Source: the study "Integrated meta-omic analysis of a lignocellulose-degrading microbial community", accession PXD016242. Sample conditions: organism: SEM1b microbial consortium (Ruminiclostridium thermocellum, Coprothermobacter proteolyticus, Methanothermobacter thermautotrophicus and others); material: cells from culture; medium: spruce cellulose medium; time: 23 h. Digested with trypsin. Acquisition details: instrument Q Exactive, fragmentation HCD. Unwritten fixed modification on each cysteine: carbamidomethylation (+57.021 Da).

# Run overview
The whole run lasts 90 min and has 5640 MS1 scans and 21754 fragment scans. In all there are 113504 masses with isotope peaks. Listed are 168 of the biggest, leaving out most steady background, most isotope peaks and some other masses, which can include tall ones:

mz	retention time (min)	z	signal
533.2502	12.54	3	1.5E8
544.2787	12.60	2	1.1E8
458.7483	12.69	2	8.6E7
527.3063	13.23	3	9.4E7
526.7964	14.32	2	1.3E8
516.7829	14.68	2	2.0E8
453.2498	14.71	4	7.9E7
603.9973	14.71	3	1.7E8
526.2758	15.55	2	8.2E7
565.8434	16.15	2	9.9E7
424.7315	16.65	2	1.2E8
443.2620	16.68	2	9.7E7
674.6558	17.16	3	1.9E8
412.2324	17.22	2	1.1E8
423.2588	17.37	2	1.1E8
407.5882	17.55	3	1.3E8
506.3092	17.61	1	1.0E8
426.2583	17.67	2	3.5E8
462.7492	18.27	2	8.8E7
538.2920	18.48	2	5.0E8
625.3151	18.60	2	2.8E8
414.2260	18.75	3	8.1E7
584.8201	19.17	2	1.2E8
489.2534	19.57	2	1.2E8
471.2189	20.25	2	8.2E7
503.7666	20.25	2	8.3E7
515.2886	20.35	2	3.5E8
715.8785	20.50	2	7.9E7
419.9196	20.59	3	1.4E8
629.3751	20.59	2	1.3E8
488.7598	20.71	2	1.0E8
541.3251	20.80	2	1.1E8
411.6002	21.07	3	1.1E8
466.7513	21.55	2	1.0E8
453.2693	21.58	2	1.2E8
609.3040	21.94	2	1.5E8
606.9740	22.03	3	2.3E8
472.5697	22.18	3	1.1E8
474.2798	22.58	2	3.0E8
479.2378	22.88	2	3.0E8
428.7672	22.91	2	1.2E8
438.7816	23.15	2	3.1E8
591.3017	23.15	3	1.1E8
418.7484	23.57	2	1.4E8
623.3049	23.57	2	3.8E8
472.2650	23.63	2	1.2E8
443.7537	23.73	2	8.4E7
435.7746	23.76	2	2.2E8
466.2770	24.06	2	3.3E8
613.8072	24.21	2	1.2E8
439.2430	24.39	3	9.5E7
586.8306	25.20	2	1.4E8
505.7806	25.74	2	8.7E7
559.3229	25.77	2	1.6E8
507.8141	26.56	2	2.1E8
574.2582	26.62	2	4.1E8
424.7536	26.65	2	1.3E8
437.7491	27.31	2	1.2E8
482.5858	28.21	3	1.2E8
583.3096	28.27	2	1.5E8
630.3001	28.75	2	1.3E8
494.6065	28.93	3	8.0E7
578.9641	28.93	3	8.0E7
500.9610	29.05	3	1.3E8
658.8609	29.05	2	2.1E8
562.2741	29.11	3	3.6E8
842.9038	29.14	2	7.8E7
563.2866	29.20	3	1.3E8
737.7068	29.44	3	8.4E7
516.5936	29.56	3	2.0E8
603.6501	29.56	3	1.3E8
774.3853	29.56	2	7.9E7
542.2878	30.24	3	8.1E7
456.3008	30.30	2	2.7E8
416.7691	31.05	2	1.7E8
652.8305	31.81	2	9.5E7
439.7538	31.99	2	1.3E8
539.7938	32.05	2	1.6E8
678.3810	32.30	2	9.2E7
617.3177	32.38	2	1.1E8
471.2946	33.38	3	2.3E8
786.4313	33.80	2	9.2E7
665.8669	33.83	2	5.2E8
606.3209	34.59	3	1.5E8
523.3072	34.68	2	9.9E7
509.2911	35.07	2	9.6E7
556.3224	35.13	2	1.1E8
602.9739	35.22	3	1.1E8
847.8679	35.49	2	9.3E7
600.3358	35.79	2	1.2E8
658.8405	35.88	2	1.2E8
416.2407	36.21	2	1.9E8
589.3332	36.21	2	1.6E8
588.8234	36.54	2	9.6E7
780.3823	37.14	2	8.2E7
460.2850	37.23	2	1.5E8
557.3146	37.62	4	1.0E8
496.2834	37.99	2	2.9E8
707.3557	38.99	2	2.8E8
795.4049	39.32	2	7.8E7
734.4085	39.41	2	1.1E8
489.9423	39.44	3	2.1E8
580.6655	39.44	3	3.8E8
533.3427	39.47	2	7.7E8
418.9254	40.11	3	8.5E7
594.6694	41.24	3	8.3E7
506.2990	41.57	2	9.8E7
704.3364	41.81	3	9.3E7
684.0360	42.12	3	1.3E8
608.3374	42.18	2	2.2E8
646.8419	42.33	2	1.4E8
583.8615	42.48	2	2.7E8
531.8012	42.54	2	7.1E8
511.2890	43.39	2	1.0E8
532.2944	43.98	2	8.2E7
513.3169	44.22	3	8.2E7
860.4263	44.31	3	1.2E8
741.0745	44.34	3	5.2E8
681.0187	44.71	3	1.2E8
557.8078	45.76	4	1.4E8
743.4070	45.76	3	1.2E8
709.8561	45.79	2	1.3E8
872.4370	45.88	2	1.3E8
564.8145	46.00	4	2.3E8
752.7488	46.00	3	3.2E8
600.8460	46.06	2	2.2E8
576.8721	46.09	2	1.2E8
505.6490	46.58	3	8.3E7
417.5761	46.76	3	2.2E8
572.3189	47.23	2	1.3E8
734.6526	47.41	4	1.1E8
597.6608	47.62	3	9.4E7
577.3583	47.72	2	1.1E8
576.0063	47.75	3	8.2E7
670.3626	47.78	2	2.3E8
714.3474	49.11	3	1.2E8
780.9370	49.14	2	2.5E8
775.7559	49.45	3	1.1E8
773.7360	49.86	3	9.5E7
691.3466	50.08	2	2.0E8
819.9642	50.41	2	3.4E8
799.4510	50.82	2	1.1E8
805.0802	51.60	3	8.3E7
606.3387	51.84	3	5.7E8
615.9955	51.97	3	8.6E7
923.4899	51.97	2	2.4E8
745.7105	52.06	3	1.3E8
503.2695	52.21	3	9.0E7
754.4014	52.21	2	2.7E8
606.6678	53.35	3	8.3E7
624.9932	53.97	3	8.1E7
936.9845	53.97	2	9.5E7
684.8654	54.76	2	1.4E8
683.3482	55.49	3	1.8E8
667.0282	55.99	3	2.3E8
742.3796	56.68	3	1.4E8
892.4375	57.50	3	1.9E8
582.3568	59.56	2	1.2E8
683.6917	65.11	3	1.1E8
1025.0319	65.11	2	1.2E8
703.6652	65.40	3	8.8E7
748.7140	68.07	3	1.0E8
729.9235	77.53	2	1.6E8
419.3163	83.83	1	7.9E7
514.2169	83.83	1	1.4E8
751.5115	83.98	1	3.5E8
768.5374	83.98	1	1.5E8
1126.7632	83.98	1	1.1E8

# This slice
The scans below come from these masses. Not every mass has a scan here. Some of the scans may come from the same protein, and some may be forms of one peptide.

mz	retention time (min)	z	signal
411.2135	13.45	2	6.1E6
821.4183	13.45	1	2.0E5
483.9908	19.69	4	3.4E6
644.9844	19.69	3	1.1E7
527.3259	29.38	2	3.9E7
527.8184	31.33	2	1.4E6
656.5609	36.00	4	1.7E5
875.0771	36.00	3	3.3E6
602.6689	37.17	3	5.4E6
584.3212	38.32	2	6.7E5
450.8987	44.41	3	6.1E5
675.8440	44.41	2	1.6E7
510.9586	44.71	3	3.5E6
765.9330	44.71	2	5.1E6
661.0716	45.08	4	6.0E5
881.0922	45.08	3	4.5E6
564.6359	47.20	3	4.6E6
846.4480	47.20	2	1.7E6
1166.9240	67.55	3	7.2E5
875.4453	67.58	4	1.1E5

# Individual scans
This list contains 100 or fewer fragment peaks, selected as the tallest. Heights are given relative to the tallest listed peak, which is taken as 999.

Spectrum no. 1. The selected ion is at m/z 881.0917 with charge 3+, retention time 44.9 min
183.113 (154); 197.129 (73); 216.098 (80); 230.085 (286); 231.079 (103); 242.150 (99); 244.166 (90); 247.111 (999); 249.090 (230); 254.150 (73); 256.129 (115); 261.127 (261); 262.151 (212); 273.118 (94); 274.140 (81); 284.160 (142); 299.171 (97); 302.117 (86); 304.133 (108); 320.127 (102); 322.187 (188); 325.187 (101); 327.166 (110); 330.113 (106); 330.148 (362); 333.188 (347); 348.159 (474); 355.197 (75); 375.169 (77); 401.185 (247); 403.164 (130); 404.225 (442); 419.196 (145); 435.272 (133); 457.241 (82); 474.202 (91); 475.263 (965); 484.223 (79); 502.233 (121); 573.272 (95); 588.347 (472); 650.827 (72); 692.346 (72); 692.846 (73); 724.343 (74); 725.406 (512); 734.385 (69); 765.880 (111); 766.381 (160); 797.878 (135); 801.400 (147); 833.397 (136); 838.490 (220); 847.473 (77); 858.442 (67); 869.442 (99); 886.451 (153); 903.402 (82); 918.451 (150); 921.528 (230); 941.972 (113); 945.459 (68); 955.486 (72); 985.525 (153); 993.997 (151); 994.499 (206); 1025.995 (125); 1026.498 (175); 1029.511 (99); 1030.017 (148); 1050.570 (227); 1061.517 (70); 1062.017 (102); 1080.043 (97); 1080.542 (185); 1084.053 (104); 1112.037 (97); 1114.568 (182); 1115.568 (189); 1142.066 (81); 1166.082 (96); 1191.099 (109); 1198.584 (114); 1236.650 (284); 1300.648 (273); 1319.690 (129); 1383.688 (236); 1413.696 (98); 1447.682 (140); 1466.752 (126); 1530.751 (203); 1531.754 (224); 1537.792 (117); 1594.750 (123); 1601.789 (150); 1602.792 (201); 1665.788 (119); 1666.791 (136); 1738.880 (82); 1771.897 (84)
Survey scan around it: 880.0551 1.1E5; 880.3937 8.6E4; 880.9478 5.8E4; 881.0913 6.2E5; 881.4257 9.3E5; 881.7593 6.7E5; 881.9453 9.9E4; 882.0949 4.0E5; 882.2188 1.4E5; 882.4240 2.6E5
What each peak is:
262.151: y2
333.188: y3
404.225: y4
475.263: y5
588.347: y6
725.406: y7
838.490: y8
1447.682: y12
724.343: y12++
1594.750: y13
797.878: y13++
1665.788: y14
833.397: y14++
918.451: y16++
1025.995: y18++
1061.517: y19++
1112.037: y20++
247.111: b2
348.159: b3
419.196: b4
183.113: b2-CH4SO
284.160: b3-CH4SO
330.148: b3-H2O
355.197: b4-CH4SO
401.185: b4-H2O
502.233: b5-H2O
573.272: b6-H2O
1029.511: b11-H2O
216.098: internal-SQ
231.079: internal-M[+15.9949]T-H2O
242.150: internal-GLA
249.090: internal-M[+15.9949]T
256.129: internal-TAT-H2O
273.118: internal-SQG
274.140: internal-TAT
299.171: internal-QGL
302.117: internal-M[+15.9949]TA-H2O
320.127: internal-M[+15.9949]TA
322.187: internal-HIA
435.272: internal-LHIA
1026.498: y18++ iso1
1062.017: y19++ iso1
1666.791: y14 iso1
Possible peptides:
#1 VM[+15.9949]TATASQGLAFMWEM[+31.9898]LHIAAASR, 50%
#2 VM[+15.9949]TATASQGLAFMW[+31.9898]EMLHIAAASR, 20%
#3 VM[+15.9949]TATASQGLAFM[+31.9898]WEMLHIAAASR, 15%

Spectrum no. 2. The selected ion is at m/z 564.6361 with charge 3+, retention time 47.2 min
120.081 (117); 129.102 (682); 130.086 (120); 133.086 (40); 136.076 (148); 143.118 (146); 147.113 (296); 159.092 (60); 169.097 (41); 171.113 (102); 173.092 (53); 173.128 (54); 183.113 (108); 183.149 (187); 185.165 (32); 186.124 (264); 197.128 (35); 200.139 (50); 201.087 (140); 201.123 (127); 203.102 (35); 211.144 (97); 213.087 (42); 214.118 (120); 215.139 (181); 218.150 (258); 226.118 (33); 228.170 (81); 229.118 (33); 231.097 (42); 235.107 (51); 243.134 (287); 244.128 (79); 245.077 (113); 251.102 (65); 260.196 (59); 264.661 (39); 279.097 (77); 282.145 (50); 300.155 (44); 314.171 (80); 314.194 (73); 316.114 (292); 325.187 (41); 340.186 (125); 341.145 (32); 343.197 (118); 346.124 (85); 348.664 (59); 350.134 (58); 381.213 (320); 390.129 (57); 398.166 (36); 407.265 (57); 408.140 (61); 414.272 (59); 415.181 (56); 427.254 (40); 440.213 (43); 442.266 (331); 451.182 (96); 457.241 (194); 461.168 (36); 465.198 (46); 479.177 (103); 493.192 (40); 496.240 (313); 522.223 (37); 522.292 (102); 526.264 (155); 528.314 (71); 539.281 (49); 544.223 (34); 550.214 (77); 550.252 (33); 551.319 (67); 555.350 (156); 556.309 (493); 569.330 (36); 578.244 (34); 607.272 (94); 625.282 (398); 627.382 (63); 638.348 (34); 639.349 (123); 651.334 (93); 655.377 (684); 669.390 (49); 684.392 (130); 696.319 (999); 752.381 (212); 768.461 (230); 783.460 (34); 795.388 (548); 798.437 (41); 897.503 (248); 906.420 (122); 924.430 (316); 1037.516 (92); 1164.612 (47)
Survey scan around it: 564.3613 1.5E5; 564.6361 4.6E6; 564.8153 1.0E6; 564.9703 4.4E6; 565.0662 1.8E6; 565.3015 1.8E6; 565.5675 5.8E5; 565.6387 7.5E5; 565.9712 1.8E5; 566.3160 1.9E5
What each peak is:
147.113: y1
218.150: y2
381.213: y3
496.240: y4
625.282: y5
696.319: y6
348.664: y6++
795.388: y7
924.430: y8
1037.516: y9
214.118: b2
457.241: b4
556.309: b5
655.377: b6
768.461: b7
897.503: b8
129.102: y1-H2O
130.086: y1-NH3
200.139: y2-H2O
201.123: y2-NH3
607.272: y5-H2O
906.420: y8-H2O
325.187: b3-NH3
440.213: b4-NH3
539.281: b5-NH3
638.348: b6-NH3
186.124: a2
528.314: a5
627.382: a6
143.118: internal-VA-CO
171.113: internal-VA
173.092: internal-AE-CO
201.087: internal-AE
215.139: internal-LE-CO
229.118: internal-EV
235.107: internal-YA
243.134: internal-LE
244.128: internal-KD
245.077: internal-ED
251.102: internal-DY-CO
279.097: internal-DY
282.145: internal-EVA-H2O
300.155: internal-EVA
314.171: internal-DVV
316.114: internal-AED
343.197: internal-VKD
350.134: internal-DYA
390.129: internal-EDY-H2O
408.140: internal-EDY
415.181: internal-VAED
427.254: internal-DVVL
442.266: internal-VKDV
479.177: internal-AEDY
136.076: imm(Y)
Possible peptides:
#1 NVKDVVLEVAEDYAK, 99%
Probable co-eluting peptide: KVPLEWIKPDGAGLTEDFIK/4 at m/z 564.82, with b2 228.170, y2 260.196, y3 407.265, y4 522.292, y5 651.334, y6 752.381

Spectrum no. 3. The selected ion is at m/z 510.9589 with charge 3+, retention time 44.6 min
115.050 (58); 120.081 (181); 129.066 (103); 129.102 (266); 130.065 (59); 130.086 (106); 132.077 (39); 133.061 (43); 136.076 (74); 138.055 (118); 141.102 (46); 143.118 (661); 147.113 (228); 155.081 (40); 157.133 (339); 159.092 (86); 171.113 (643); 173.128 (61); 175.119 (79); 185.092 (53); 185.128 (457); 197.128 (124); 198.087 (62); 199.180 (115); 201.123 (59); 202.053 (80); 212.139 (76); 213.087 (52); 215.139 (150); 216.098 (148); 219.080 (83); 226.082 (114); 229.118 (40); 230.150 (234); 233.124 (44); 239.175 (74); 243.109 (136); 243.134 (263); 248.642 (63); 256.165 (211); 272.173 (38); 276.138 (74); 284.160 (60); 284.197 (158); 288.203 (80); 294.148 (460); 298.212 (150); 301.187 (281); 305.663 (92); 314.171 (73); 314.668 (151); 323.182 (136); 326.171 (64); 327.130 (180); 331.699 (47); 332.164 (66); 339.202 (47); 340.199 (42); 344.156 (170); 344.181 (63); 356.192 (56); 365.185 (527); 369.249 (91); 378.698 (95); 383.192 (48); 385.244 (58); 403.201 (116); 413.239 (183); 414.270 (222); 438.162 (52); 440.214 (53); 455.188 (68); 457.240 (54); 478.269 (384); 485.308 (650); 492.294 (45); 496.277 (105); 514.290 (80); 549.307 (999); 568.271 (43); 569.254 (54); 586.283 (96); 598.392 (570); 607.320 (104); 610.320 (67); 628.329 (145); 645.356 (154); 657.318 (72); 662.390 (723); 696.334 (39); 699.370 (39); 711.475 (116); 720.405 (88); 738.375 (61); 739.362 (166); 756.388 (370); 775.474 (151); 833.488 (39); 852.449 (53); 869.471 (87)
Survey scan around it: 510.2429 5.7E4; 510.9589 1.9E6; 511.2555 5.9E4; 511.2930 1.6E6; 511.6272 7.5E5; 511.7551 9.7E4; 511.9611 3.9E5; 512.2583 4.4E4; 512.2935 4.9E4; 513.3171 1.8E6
What each peak is:
147.113: y1
294.148: y2
365.185: y3
478.269: y4
549.307: y5
662.390: y6
331.699: y6++
775.474: y7
171.113: b2
284.197: b3
413.239: b4
514.290: b5
628.329: b6
756.388: b7
869.471: b8
129.102: y1-H2O
130.086: y1-NH3
230.150: y2-CH4SO
276.138: y2-H2O
301.187: y3-CH4SO
414.270: y4-CH4SO
485.308: y5-CH4SO
598.392: y6-CH4SO
323.182: y6-NH3++
711.475: y7-CH4SO
496.277: b5-H2O
610.320: b6-H2O
738.375: b7-H2O
739.362: b7-NH3
852.449: b8-NH3
143.118: a2
385.244: a4
157.133: internal-AL-CO
185.128: internal-AL
198.087: internal-TN-H2O
215.139: internal-LE-CO
216.098: internal-TN
219.080: internal-AM[+15.9949]
243.109: internal-NQ
243.134: internal-LE
256.165: internal-ALA
298.212: internal-LIA
314.171: internal-ALE
326.171: internal-LET-H2O
332.164: internal-LAM[+15.9949]
344.156: internal-TNQ
344.181: internal-LET
356.192: internal-NQL
369.249: internal-IALA
403.201: internal-ALAM[+15.9949]
457.240: internal-TNQL
Possible peptides:
#1 VALETNQLIALAM[+15.9949]K, 99%

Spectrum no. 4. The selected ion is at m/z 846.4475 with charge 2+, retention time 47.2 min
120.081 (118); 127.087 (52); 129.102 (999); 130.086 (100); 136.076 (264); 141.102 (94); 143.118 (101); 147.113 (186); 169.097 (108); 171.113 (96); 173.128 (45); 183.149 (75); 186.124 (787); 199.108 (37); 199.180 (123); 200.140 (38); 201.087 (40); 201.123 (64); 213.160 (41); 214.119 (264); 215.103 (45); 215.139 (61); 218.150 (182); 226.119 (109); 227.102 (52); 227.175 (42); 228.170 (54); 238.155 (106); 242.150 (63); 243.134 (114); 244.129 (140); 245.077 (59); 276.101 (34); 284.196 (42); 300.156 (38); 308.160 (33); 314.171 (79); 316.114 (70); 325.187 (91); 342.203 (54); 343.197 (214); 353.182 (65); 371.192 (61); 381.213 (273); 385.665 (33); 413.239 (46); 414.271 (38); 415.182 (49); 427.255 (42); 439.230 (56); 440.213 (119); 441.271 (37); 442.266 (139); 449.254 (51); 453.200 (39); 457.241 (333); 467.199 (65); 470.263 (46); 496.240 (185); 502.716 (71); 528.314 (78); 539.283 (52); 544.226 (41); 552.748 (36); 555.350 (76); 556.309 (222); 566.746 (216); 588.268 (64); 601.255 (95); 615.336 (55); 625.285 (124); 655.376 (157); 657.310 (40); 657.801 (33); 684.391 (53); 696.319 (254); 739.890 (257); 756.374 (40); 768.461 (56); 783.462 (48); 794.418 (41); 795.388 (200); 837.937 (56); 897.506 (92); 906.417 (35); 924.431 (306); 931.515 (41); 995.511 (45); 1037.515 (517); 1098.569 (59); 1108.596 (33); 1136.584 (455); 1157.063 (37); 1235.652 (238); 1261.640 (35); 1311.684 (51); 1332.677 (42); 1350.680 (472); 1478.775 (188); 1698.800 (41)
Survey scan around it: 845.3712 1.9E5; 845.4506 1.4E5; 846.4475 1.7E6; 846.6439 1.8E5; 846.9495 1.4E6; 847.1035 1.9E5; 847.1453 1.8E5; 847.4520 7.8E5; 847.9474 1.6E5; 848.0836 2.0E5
The same neutral mass as scan 2, at another charge and at about the same time. Recurring here: scan 2's y2, y3, y4, y5, y6, y7, y8 and y9.
What each peak is:
147.113: y1
218.150: y2
381.213: y3
496.240: y4
625.285: y5
696.319: y6
795.388: y7
924.431: y8
1037.515: y9
1136.584: y10
1235.652: y11
1350.680: y12
1478.775: y13
739.890: y13++
214.119: b2
457.241: b4
556.309: b5
655.376: b6
768.461: b7
897.506: b8
449.254: b8++
1311.684: b12
129.102: y1-H2O
130.086: y1-NH3
200.140: y2-H2O
201.123: y2-NH3
906.417: y8-H2O
1332.677: y12-H2O
325.187: b3-NH3
439.230: b4-H2O
440.213: b4-NH3
539.283: b5-NH3
186.124: a2
528.314: a5
837.937: p-NH3++
143.118: internal-VA-CO
171.113: internal-VA
201.087: internal-AE
213.160: internal-VL
215.103: internal-DV
215.139: internal-LE-CO
228.170: internal-VK
243.134: internal-LE
244.129: internal-KD
245.077: internal-ED
300.156: internal-EVA
314.171: internal-DVV
316.114: internal-AED
342.203: internal-VLE
343.197: internal-VKD
413.239: internal-LEVA
415.182: internal-VAED
427.255: internal-DVVL
441.271: internal-VVLE
442.266: internal-VKDV
136.076: imm(Y)
Possible peptides:
#1 NVKDVVLEVAEDYAK, 99%

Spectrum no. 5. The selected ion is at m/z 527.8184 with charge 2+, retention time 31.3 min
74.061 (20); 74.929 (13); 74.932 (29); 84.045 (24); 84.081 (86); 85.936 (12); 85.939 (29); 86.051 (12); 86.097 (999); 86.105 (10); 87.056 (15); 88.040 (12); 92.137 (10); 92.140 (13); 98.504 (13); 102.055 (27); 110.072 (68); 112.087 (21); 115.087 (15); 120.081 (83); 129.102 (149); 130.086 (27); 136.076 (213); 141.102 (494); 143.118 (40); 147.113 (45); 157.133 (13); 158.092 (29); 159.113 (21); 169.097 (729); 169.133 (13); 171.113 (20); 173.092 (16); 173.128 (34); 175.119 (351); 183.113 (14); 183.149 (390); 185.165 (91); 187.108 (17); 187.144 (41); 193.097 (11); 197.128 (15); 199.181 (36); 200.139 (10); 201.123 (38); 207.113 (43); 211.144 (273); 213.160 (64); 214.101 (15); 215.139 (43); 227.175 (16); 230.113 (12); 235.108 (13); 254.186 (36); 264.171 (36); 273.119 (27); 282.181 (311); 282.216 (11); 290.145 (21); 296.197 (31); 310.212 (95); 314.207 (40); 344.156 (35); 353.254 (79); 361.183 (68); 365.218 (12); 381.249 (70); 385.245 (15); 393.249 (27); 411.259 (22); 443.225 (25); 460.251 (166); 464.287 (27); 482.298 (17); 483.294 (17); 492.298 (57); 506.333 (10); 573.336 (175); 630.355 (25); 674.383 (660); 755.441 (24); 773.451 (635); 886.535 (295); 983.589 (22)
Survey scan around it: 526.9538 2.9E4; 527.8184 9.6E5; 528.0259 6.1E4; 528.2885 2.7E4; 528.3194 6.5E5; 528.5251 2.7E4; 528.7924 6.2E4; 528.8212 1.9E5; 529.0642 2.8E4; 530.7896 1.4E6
What each peak is:
175.119: y1
290.145: y2
361.183: y3
460.251: y4
573.336: y5
674.383: y6
773.451: y7
886.535: y8
983.589: y9
492.298: y9++
169.097: b2
282.181: b3
381.249: b4
482.298: b5
158.092: y1-NH3
273.119: y2-NH3
344.156: y3-NH3
443.225: y4-NH3
755.441: y7-H2O
483.294: y9-H2O++
264.171: b3-H2O
464.287: b5-H2O
141.102: a2
254.186: a3
353.254: a4
143.118: internal-VA-CO
171.113: internal-VA
173.128: internal-VT-CO
183.113: internal-VT-H2O
183.149: internal-PI-CO
185.165: internal-IV-CO
187.144: internal-TI-CO
197.128: internal-TI-H2O
201.123: internal-VT
211.144: internal-PI
213.160: internal-IV
215.139: internal-TI
296.197: internal-IVT-H2O
310.212: internal-PIV
314.207: internal-IVT
385.245: internal-TIVA
411.259: internal-PIVT
74.061: imm(T)
86.097: imm(L/I)
112.087: imm(R-NH3)
Possible peptides:
#1 APIVTIVAN[+0.9840]R, 99%

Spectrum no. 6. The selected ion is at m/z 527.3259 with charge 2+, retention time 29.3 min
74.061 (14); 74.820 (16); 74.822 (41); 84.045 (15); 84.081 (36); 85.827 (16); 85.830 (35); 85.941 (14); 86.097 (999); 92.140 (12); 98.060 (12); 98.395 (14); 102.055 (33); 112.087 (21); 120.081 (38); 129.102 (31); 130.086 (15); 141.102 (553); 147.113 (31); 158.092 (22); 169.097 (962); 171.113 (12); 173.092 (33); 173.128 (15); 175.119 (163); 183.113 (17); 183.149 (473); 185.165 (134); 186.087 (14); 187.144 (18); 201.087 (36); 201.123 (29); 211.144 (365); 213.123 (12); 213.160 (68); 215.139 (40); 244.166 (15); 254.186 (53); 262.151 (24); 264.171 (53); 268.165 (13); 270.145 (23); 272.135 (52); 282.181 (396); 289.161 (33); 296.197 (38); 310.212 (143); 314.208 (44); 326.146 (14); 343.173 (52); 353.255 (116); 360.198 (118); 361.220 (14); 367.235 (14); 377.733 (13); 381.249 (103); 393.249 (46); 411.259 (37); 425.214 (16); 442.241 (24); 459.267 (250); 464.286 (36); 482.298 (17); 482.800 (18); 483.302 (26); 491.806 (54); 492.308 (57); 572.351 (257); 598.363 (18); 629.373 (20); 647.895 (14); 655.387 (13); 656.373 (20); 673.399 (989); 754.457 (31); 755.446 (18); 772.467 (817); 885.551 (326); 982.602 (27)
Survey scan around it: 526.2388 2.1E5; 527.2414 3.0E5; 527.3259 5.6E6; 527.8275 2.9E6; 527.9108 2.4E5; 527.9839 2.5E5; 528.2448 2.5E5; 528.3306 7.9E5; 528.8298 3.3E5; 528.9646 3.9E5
Against scan 5, the neutral mass is about 0.98 Da lighter. Recurring here: scan 5's b2, b3, b4, b5 and y1. Shifted by that mass: scan 5's y2 to 289.161, y3 to 360.198, y4 to 459.267, y5 to 572.351, y6 to 673.399.
What each peak is:
175.119: y1
289.161: y2
360.198: y3
459.267: y4
572.351: y5
673.399: y6
772.467: y7
885.551: y8
982.602: y9
491.806: y9++
169.097: b2
282.181: b3
381.249: b4
482.298: b5
158.092: y1-NH3
272.135: y2-NH3
343.173: y3-NH3
442.241: y4-NH3
655.387: y6-H2O
656.373: y6-NH3
754.457: y7-H2O
755.446: y7-NH3
377.733: y7-H2O++
482.800: y9-H2O++
264.171: b3-H2O
464.286: b5-H2O
141.102: a2
254.186: a3
353.255: a4
171.113: internal-VA
173.128: internal-VT-CO
183.113: internal-VT-H2O
183.149: internal-PI-CO
185.165: internal-IV-CO
186.087: internal-AN
187.144: internal-TI-CO
201.123: internal-VT
211.144: internal-PI
213.160: internal-IV
215.139: internal-TI
296.197: internal-IVT-H2O
310.212: internal-PIV
314.208: internal-IVT
411.259: internal-PIVT
74.061: imm(T)
86.097: imm(L/I)
112.087: imm(R-NH3)
492.308: y9++ iso1
Possible peptides:
#1 APIVTIVANR, 99%

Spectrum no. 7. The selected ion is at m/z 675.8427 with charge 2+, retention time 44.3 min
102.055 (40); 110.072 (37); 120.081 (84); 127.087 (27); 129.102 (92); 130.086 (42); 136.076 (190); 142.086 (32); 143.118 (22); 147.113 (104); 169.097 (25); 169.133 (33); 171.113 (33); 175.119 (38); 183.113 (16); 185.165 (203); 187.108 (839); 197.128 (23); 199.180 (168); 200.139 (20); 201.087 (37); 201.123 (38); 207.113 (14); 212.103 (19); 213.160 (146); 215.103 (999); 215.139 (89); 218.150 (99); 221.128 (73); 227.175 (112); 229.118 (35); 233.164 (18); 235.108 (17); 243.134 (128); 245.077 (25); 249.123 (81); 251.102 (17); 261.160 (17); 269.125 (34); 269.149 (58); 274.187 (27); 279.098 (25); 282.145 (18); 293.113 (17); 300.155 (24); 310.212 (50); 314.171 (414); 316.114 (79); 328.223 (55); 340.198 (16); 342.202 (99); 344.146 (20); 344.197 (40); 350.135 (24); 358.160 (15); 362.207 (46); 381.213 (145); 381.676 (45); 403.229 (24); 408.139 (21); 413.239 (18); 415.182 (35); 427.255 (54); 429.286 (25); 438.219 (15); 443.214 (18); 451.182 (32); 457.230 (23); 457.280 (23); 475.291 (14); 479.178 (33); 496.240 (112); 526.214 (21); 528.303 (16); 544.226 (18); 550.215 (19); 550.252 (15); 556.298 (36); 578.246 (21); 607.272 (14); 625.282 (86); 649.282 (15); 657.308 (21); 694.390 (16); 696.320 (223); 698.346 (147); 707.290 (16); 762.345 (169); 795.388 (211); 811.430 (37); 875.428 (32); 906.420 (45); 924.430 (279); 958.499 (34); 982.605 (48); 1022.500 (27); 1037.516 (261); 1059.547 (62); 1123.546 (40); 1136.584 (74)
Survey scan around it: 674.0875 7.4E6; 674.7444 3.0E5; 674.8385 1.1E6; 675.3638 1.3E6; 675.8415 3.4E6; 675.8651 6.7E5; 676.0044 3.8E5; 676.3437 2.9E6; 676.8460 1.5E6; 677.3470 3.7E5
Relative to scan 4, this peptide measures about 341.21 Da lighter. The peaks in common include that scan's y3, y4, y5, y6, y7, y8, y9 and y10. Moved by the same mass: that scan's b5 to 215.103 (b2 here), b6 to 314.171 (b3 here), b7 to 427.255 (b4 here), b8 to 556.298 (b5 here).
What each peak is:
147.113: y1
218.150: y2
381.213: y3
496.240: y4
625.282: y5
696.320: y6
795.388: y7
924.430: y8
1037.516: y9
1136.584: y10
215.103: b2
314.171: b3
427.255: b4
556.298: b5
129.102: y1-H2O
130.086: y1-NH3
200.139: y2-H2O
201.123: y2-NH3
607.272: y5-H2O
906.420: y8-H2O
187.108: a2
528.303: a5
143.118: internal-VA-CO
171.113: internal-VA
185.165: internal-VL-CO
201.087: internal-AE
207.113: internal-YA-CO
213.160: internal-VL
215.139: internal-LE-CO
229.118: internal-EV
235.108: internal-YA
243.134: internal-LE
245.077: internal-ED
251.102: internal-DY-CO
279.098: internal-DY
282.145: internal-EVA-H2O
300.155: internal-EVA
316.114: internal-AED
342.202: internal-VLE
350.135: internal-DYA
408.139: internal-EDY
413.239: internal-LEVA
415.182: internal-VAED
479.178: internal-AEDY
102.055: imm(E)
136.076: imm(Y)
Possible peptides:
#1 DVVLEVAEDYAK, 99%

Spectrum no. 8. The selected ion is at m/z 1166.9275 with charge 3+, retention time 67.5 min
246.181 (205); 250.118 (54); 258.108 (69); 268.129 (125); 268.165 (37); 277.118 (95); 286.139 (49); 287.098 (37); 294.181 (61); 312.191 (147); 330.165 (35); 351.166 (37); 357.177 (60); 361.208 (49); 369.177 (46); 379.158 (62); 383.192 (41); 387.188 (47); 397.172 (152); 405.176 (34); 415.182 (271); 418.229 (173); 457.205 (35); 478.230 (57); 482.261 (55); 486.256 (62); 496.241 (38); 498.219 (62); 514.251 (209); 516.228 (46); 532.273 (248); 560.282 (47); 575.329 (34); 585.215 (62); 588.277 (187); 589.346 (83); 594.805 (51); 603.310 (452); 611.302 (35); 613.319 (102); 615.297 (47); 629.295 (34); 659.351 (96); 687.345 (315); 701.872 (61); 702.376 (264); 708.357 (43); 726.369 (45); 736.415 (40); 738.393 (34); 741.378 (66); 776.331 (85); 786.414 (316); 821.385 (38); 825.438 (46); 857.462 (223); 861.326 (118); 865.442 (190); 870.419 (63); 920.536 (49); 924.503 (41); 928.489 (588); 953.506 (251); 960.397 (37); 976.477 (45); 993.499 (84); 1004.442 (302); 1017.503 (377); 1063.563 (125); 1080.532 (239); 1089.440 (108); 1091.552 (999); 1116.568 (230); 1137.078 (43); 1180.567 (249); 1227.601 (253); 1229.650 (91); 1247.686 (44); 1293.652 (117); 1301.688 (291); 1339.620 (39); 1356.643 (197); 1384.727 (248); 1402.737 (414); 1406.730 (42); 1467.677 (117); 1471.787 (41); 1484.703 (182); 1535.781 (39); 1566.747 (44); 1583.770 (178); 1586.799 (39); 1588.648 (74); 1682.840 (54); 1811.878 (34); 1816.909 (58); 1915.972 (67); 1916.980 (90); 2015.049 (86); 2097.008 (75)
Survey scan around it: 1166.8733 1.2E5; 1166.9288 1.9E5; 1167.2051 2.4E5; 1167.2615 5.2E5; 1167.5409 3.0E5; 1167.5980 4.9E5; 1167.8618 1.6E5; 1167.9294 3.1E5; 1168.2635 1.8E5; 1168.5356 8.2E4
What each peak is:
246.181: y2
361.208: y3
418.229: y4
532.273: y5
603.310: y6
702.376: y7
865.442: y8
993.499: y9
1080.532: y10
1227.601: y11
1356.643: y12
1484.703: y13
1583.770: y14
1682.840: y15
1811.878: y16
2097.008: y19
588.277: b5
687.345: b6
786.414: b7
928.489: b9
1091.552: b10
594.805: b11++
1301.688: b12
1402.737: b13
701.872: b13++
1816.909: b17
1915.972: b18
2015.049: b19
976.477: y9-NH3
1339.620: y12-NH3
1467.677: y13-NH3
1566.747: y14-NH3
1384.727: b13-H2O
560.282: a5
659.351: a6
1063.563: a10
258.108: internal-QE
268.129: internal-TPS-H2O
277.118: internal-EF
286.139: internal-TPS
287.098: internal-NGD
294.181: internal-PIT-H2O
312.191: internal-PIT
330.165: internal-TEV
357.177: internal-VQE
379.158: internal-SQY
387.188: internal-TPST
405.176: internal-QEF
415.182: internal-PSTE
478.230: internal-SQYV
514.251: internal-PSTEV
575.329: internal-PHVVAA
613.319: internal-PSTEVV
1916.980: b18 iso1
Possible peptides:
#1 [-17.0265]-QIEPHVVAAYPITPSTEVVQEFSQYVANGDVK, 99%

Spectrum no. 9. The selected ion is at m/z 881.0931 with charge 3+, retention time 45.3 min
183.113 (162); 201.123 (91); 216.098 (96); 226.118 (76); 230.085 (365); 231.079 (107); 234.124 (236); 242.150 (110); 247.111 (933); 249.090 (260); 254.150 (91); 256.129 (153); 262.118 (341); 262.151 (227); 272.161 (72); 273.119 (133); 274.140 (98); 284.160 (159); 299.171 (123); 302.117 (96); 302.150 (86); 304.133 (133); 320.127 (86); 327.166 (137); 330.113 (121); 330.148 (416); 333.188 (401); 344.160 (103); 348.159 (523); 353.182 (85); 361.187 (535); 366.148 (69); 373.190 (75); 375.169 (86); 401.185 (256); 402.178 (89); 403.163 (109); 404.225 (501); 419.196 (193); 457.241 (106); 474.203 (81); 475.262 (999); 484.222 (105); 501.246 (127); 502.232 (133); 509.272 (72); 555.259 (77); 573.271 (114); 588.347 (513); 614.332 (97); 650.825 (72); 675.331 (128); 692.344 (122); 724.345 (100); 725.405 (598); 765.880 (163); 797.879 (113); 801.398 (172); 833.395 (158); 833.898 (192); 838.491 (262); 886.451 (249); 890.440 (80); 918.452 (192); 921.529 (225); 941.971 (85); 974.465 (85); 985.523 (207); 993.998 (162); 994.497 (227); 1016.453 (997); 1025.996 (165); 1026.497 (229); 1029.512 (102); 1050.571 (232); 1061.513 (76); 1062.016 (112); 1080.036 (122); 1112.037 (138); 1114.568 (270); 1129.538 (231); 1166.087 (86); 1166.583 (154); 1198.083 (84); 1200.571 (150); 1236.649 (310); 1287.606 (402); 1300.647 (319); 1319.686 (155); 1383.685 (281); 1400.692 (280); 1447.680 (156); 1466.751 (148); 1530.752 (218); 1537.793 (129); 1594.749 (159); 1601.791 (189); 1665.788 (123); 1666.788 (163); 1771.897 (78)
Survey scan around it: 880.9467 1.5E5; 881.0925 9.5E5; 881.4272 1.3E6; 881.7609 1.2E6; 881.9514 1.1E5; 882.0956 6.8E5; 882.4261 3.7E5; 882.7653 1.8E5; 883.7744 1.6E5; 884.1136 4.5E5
What each peak is:
262.151: y2
333.188: y3
404.225: y4
475.262: y5
588.347: y6
725.405: y7
838.491: y8
1447.680: y12
724.345: y12++
1594.749: y13
797.879: y13++
1665.788: y14
833.395: y14++
918.452: y16++
1025.996: y18++
1061.513: y19++
1112.037: y20++
1198.083: y22++
247.111: b2
348.159: b3
419.196: b4
183.113: b2-CH4SO
284.160: b3-CH4SO
330.148: b3-H2O
401.185: b4-H2O
502.232: b5-H2O
573.271: b6-H2O
1029.512: b11-H2O
242.150: internal-GLA
256.129: internal-TAT-H2O
273.119: internal-SQG
274.140: internal-TAT
299.171: internal-QGL
302.117: internal-M[+15.9949]TA-H2O
320.127: internal-M[+15.9949]TA
344.160: internal-ASQG
833.898: y14++ iso1
1026.497: y18++ iso1
1062.016: y19++ iso1
1666.788: y14 iso1
Possible peptides:
#1 VM[+15.9949]TATASQGLAFMWEM[+31.9898]LHIAAASR, 50%
#2 VM[+15.9949]TATASQGLAFM[+31.9898]WEMLHIAAASR, 20%
#3 VM[+15.9949]TATASQGLAFMW[+31.9898]EMLHIAAASR, 20%

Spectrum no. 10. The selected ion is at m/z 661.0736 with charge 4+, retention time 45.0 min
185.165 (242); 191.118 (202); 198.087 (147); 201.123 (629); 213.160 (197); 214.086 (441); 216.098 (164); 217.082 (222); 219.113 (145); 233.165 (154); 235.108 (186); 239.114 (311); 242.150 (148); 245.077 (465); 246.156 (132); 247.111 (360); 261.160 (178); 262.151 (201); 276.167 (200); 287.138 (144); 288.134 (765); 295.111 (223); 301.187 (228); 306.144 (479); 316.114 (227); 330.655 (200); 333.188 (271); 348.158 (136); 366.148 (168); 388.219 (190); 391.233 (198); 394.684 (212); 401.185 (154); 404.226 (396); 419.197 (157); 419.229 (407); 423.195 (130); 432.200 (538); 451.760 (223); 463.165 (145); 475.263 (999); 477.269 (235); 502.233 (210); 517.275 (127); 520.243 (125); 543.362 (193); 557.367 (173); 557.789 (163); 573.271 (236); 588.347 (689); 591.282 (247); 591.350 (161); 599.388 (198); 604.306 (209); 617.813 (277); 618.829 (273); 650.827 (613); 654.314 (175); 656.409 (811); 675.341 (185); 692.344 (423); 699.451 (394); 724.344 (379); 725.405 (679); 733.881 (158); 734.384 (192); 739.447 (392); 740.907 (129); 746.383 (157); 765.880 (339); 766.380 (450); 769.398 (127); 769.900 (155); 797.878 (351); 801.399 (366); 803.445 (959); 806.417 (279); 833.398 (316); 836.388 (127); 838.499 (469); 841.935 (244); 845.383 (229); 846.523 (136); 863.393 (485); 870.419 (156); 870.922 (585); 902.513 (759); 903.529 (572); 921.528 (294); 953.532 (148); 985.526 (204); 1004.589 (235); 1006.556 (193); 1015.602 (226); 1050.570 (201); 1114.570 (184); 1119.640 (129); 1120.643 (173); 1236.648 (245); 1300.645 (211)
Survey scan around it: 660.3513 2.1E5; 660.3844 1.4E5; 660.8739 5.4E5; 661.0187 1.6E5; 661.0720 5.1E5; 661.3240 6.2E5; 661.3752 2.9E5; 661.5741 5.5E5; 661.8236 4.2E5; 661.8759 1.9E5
What each peak is:
262.151: y2
333.188: y3
404.226: y4
475.263: y5
588.347: y6
725.405: y7
724.344: y12++
797.878: y13++
833.398: y14++
247.111: b2
348.158: b3
419.197: b4
520.243: b5
591.282: b6
863.393: b9
401.185: b4-H2O
502.233: b5-H2O
573.271: b6-H2O
845.383: b9-H2O
242.150: internal-GLA
Possible peptides:
#1 VM[+15.9949]TATASQGLAFMWEM[+31.9898]LHIAAASR, 40%
#2 VM[+15.9949]TATASQGLAFM[+31.9898]WEMLHIAAASR, 25%
#3 VM[+15.9949]TATASQGLAFMW[+31.9898]EMLHIAAASR, 20%

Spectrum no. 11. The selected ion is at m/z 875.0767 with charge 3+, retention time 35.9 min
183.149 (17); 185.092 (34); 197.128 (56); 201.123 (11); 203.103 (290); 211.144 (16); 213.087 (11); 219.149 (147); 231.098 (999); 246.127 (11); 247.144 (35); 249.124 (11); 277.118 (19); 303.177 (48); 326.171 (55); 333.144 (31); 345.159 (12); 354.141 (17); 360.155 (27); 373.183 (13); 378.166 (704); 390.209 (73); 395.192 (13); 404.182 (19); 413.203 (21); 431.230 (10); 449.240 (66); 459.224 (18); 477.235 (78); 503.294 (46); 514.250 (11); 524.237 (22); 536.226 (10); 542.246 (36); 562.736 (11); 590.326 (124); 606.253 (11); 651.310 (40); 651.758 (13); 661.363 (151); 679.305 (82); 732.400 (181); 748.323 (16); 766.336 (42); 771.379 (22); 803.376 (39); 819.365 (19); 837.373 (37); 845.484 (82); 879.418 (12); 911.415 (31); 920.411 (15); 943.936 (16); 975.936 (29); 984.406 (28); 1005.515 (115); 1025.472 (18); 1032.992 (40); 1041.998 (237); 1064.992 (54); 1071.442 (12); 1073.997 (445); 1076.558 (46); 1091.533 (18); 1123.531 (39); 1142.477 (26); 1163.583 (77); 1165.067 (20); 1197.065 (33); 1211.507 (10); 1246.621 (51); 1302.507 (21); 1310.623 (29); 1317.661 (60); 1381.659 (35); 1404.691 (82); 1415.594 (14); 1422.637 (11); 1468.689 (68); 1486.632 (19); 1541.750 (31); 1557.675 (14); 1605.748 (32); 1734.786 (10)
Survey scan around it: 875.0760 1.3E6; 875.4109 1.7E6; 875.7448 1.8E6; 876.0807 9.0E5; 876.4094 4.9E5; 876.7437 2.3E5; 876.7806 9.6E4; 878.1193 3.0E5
What each peak is:
303.177: y3
390.209: y4
503.294: y5
590.326: y6
661.363: y7
732.400: y8
845.484: y9
1005.515: y10
1076.558: y11
1163.583: y12
1310.623: y13
1381.659: y14
1468.689: y15
1605.748: y16
803.376: y16++
1734.786: y17
911.415: y18++
975.936: y19++
1025.472: y20++
1073.997: y21++
1123.531: y22++
1197.065: y23++
231.098: b2
378.166: b3
477.235: b4
373.183: y4-NH3
1246.621: y13-CH4SO
1317.661: y14-CH4SO
1404.691: y15-CH4SO
1541.750: y16-CH4SO
771.379: y16-CH4SO++
879.418: y18-CH4SO++
943.936: y19-CH4SO++
1041.998: y21-CH4SO++
1064.992: y21-H2O++
1091.533: y22-CH4SO++
1165.067: y23-CH4SO++
213.087: b2-H2O
360.155: b3-H2O
459.224: b4-H2O
203.103: a2
449.240: a4
197.128: internal-VP
201.123: internal-SL
219.149: internal-FV-CO
247.144: internal-FV
249.124: internal-EF-CO
277.118: internal-EF
326.171: internal-PVE
345.159: internal-ACL
354.141: internal-SEH
413.203: internal-PVES
542.246: internal-PVESE
679.305: internal-PVESEH
Possible peptides:
#1 TEFVPVESEHSAM[+15.9949]SACLAASLSGAR, 99%

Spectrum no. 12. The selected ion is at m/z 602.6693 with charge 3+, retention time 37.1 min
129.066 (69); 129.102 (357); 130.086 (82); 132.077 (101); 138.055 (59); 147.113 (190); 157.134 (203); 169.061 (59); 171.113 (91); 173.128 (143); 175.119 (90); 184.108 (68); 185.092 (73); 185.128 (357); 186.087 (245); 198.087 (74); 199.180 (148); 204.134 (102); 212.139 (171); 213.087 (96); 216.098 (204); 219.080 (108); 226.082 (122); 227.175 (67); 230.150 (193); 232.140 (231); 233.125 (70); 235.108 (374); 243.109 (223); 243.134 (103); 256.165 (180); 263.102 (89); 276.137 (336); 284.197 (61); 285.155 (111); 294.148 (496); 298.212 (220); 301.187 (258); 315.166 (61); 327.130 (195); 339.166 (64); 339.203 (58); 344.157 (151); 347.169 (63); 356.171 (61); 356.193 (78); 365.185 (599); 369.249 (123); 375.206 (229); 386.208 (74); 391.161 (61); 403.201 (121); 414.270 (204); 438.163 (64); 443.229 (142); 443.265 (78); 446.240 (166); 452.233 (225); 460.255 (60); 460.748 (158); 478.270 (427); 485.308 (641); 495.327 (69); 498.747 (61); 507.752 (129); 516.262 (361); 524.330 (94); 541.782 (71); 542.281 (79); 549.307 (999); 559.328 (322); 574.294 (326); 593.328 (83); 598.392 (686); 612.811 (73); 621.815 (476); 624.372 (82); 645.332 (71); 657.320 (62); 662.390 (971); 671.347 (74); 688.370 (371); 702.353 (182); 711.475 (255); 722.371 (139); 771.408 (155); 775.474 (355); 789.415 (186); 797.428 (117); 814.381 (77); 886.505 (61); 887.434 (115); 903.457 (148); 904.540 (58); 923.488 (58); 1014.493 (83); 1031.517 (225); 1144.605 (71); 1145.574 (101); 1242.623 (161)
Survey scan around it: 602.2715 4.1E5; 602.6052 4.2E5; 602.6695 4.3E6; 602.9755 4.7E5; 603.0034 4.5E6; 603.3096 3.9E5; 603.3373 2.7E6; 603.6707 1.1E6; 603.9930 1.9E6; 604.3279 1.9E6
Against scan 3, this peptide measures about 275.13 Da heavier. Recurring here: scan 3's y1, y2, y3, y4, y5, y6 and y7. Moved by the same mass: that scan's b2 to 446.240 (b4 here), b3 to 559.328 (b5 here), b4 to 688.370 (b6 here), b5 to 789.415 (b7 here), b6 to 903.457 (b8 here).
What each peak is:
147.113: y1
294.148: y2
365.185: y3
478.270: y4
549.307: y5
662.390: y6
775.474: y7
276.137: b2
375.206: b3
446.240: b4
559.328: b5
688.370: b6
789.415: b7
903.457: b8
452.233: b8++
1031.517: b9
516.262: b9++
1144.605: b10
129.102: y1-H2O
130.086: y1-NH3
230.150: y2-CH4SO
301.187: y3-CH4SO
414.270: y4-CH4SO
460.255: y4-H2O
485.308: y5-CH4SO
598.392: y6-CH4SO
711.475: y7-CH4SO
886.505: y8-NH3
212.139: b2-CH4SO
495.327: b5-CH4SO
624.372: b6-CH4SO
671.347: b6-NH3
771.408: b7-H2O
386.208: b7-H2O++
443.229: b8-H2O++
1014.493: b9-NH3
507.752: b9-NH3++
157.134: internal-AL-CO
171.113: internal-VA
185.128: internal-AL
198.087: internal-TN-H2O
199.180: internal-LI-CO
216.098: internal-TN
219.080: internal-AM[+15.9949]
227.175: internal-LI
243.109: internal-NQ
243.134: internal-LE
256.165: internal-ALA
284.197: internal-VAL
298.212: internal-LIA
344.157: internal-TNQ
356.193: internal-NQL
369.249: internal-IALA
403.201: internal-ALAM[+15.9949]
Possible peptides:
#1 M[+15.9949]KVALETNQLIALAM[+15.9949]K, 99%
Probable co-eluting peptide: FAHVSTGGGASLEFLEGK/3 at m/z 602.97, with y2 204.134, b3 356.171, y5 593.328, y6 722.371, b9 814.381

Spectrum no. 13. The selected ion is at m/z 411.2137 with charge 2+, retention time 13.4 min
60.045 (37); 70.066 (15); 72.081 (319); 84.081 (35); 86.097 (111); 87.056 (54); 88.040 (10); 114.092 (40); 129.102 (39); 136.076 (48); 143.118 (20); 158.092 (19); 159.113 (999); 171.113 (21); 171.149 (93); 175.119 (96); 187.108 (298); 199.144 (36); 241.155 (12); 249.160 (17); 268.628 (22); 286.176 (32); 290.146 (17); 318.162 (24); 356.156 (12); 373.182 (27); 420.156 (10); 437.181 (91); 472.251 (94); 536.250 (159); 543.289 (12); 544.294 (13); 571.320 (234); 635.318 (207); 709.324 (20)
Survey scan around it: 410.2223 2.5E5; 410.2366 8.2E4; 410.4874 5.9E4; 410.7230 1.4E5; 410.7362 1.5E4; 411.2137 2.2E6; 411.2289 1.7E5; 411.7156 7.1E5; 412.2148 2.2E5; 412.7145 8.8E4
What each peak is:
175.119: y1
290.146: y2
437.181: y3
536.250: y4
268.628: y4++
635.318: y5
318.162: y5++
187.108: b2
286.176: b3
158.092: y1-NH3
373.182: y3-CH4SO
420.156: y3-NH3
472.251: y4-CH4SO
571.320: y5-CH4SO
60.045: a1
159.113: a2
171.149: internal-VV-CO
199.144: internal-VV
72.081: imm(V)
88.040: imm(D)
Possible peptides:
#1 SVVVM[+15.9949]DR, 99%

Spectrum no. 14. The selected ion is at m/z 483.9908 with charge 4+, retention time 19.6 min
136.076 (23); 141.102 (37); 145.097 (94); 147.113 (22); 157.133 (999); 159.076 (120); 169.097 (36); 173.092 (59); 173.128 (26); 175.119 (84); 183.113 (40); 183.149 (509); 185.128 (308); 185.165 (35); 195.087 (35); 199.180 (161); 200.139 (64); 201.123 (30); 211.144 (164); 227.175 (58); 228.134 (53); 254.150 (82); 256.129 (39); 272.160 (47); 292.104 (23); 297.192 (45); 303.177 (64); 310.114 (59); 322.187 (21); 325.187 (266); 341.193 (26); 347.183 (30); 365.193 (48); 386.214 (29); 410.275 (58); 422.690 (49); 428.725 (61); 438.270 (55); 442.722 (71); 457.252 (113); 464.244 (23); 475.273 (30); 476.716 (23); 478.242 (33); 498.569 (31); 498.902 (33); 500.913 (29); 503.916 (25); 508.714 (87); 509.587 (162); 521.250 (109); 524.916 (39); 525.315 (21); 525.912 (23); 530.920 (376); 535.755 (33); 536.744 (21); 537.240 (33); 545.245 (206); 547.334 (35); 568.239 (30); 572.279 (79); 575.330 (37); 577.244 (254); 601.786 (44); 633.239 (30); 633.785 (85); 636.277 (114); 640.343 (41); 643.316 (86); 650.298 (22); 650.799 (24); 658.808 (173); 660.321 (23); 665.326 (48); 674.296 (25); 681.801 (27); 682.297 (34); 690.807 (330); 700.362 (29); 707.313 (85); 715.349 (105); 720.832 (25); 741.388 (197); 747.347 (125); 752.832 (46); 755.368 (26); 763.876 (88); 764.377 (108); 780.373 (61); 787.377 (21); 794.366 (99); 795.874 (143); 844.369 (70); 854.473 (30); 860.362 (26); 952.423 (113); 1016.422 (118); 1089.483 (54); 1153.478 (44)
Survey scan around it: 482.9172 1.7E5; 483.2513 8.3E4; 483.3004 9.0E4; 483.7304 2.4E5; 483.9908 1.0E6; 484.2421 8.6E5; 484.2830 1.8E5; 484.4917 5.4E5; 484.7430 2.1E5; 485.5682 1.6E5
What each peak is:
175.119: y1
303.177: y3
521.250: y5
636.277: y6
707.313: y7
844.369: y8
422.690: y8++
1016.422: y10
508.714: y10++
1153.478: y11
577.244: y11++
633.785: y12++
690.807: y13++
747.347: y14++
498.569: y14+++
795.874: y15++
530.920: y15+++
185.128: b2
272.160: b3
386.214: y4-CH4SO
457.252: y5-CH4SO
572.279: y6-CH4SO
643.316: y7-CH4SO
780.373: y8-CH4SO
952.423: y10-CH4SO
476.716: y10-CH4SO++
1089.483: y11-CH4SO
545.245: y11-CH4SO++
568.239: y11-H2O++
601.786: y12-CH4SO++
658.808: y13-CH4SO++
681.801: y13-H2O++
682.297: y13-NH3++
715.349: y14-CH4SO++
763.876: y15-CH4SO++
254.150: b3-H2O
325.187: b4-H2O
157.133: a2
141.102: internal-AP-CO
159.076: internal-SA
169.097: internal-AP
173.128: internal-LS-CO
183.113: internal-LS-H2O
183.149: internal-PI-CO
195.087: internal-HG
200.139: internal-IN-CO
201.123: internal-LS
211.144: internal-PI
228.134: internal-IN
256.129: internal-SAP
310.114: internal-HGD
365.193: internal-NIH
438.270: internal-PINI
575.330: internal-PINIH
498.902: y14+++ iso1
764.377: y15-CH4SO++ iso1
Possible peptides:
#1 ALSAPINIHGDHADAM[+15.9949]GAR, 99%

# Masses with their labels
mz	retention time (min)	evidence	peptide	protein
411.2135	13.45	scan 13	SVVVM[+15.9949]DR	Pyruvate synthase subunit PorA (Pyruvate oxidoreductasealpha chain) (POR) (Pyruvic-ferredoxin oxidoreductase subunit alpha) (B5Y9Q8)
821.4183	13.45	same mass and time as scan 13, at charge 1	SVVVM[+15.9949]DR	Pyruvate synthase subunit PorA (Pyruvate oxidoreductasealpha chain) (POR) (Pyruvic-ferredoxin oxidoreductase subunit alpha) (B5Y9Q8)
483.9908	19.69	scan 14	ALSAPINIHGDHADAM[+15.9949]GAR	Pyruvate synthase subunit PorA (Pyruvate oxidoreductasealpha chain) (POR) (Pyruvic-ferredoxin oxidoreductase subunit alpha) (B5Y9Q8)
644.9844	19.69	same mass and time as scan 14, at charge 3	ALSAPINIHGDHADAM[+15.9949]GAR	Pyruvate synthase subunit PorA (Pyruvate oxidoreductasealpha chain) (POR) (Pyruvic-ferredoxin oxidoreductase subunit alpha) (B5Y9Q8)
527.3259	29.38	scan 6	APIVTIVANR	Pyruvate synthase subunit PorA (Pyruvate oxidoreductasealpha chain) (POR) (Pyruvic-ferredoxin oxidoreductase subunit alpha) (B5Y9Q8)
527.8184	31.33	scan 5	APIVTIVAN[+0.9840]R	Pyruvate synthase subunit PorA (Pyruvate oxidoreductasealpha chain) (POR) (Pyruvic-ferredoxin oxidoreductase subunit alpha) (B5Y9Q8)
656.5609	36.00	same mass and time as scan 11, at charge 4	TEFVPVESEHSAM[+15.9949]SACLAASLSGAR	Pyruvate synthase subunit PorA (Pyruvate oxidoreductasealpha chain) (POR) (Pyruvic-ferredoxin oxidoreductase subunit alpha) (B5Y9Q8)
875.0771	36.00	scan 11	TEFVPVESEHSAM[+15.9949]SACLAASLSGAR	Pyruvate synthase subunit PorA (Pyruvate oxidoreductasealpha chain) (POR) (Pyruvic-ferredoxin oxidoreductase subunit alpha) (B5Y9Q8)
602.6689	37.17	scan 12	M[+15.9949]KVALETNQLIALAM[+15.9949]K	Pyruvate synthase subunit PorA (Pyruvate oxidoreductasealpha chain) (POR) (Pyruvic-ferredoxin oxidoreductase subunit alpha) (B5Y9Q8)
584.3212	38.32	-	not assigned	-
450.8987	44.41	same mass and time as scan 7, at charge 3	DVVLEVAEDYAK	Pyruvate synthase subunit PorA (Pyruvate oxidoreductasealpha chain) (POR) (Pyruvic-ferredoxin oxidoreductase subunit alpha) (B5Y9Q8)
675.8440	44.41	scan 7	DVVLEVAEDYAK	Pyruvate synthase subunit PorA (Pyruvate oxidoreductasealpha chain) (POR) (Pyruvic-ferredoxin oxidoreductase subunit alpha) (B5Y9Q8)
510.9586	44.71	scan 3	VALETNQLIALAM[+15.9949]K	Pyruvate synthase subunit PorA (Pyruvate oxidoreductasealpha chain) (POR) (Pyruvic-ferredoxin oxidoreductase subunit alpha) (B5Y9Q8)
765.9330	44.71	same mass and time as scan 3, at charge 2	VALETNQLIALAM[+15.9949]K	Pyruvate synthase subunit PorA (Pyruvate oxidoreductasealpha chain) (POR) (Pyruvic-ferredoxin oxidoreductase subunit alpha) (B5Y9Q8)
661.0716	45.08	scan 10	VM[+15.9949]TATASQGLAFMWEM[+31.9898]LHIAAASR (site uncertain)	Pyruvate synthase subunit PorA (Pyruvate oxidoreductasealpha chain) (POR) (Pyruvic-ferredoxin oxidoreductase subunit alpha) (B5Y9Q8)
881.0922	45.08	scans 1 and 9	VM[+15.9949]TATASQGLAFMWEM[+31.9898]LHIAAASR (site uncertain)	Pyruvate synthase subunit PorA (Pyruvate oxidoreductasealpha chain) (POR) (Pyruvic-ferredoxin oxidoreductase subunit alpha) (B5Y9Q8)
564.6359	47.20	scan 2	NVKDVVLEVAEDYAK	Pyruvate synthase subunit PorA (Pyruvate oxidoreductasealpha chain) (POR) (Pyruvic-ferredoxin oxidoreductase subunit alpha) (B5Y9Q8)
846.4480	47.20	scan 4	NVKDVVLEVAEDYAK	Pyruvate synthase subunit PorA (Pyruvate oxidoreductasealpha chain) (POR) (Pyruvic-ferredoxin oxidoreductase subunit alpha) (B5Y9Q8)
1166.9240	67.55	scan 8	[-17.0265]-QIEPHVVAAYPITPSTEVVQEFSQYVANGDVK	Pyruvate synthase subunit PorA (Pyruvate oxidoreductasealpha chain) (POR) (Pyruvic-ferredoxin oxidoreductase subunit alpha) (B5Y9Q8)
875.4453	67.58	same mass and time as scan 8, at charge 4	[-17.0265]-QIEPHVVAAYPITPSTEVVQEFSQYVANGDVK	Pyruvate synthase subunit PorA (Pyruvate oxidoreductasealpha chain) (POR) (Pyruvic-ferredoxin oxidoreductase subunit alpha) (B5Y9Q8)

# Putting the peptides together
- Scans 1, 2, 3, 4, 5, 6, 7, 8, 9, 10, 11, 12, 13 and 14: 10 peptides of Pyruvate synthase subunit PorA (Pyruvate oxidoreductasealpha chain) (POR) (Pyruvic-ferredoxin oxidoreductase subunit alpha) (COPRO5265_1197, B5Y9Q8, Coprothermobacter proteolyticus). These scans cover residues 1-126, 230-244 and 314-320 of its 392 residues.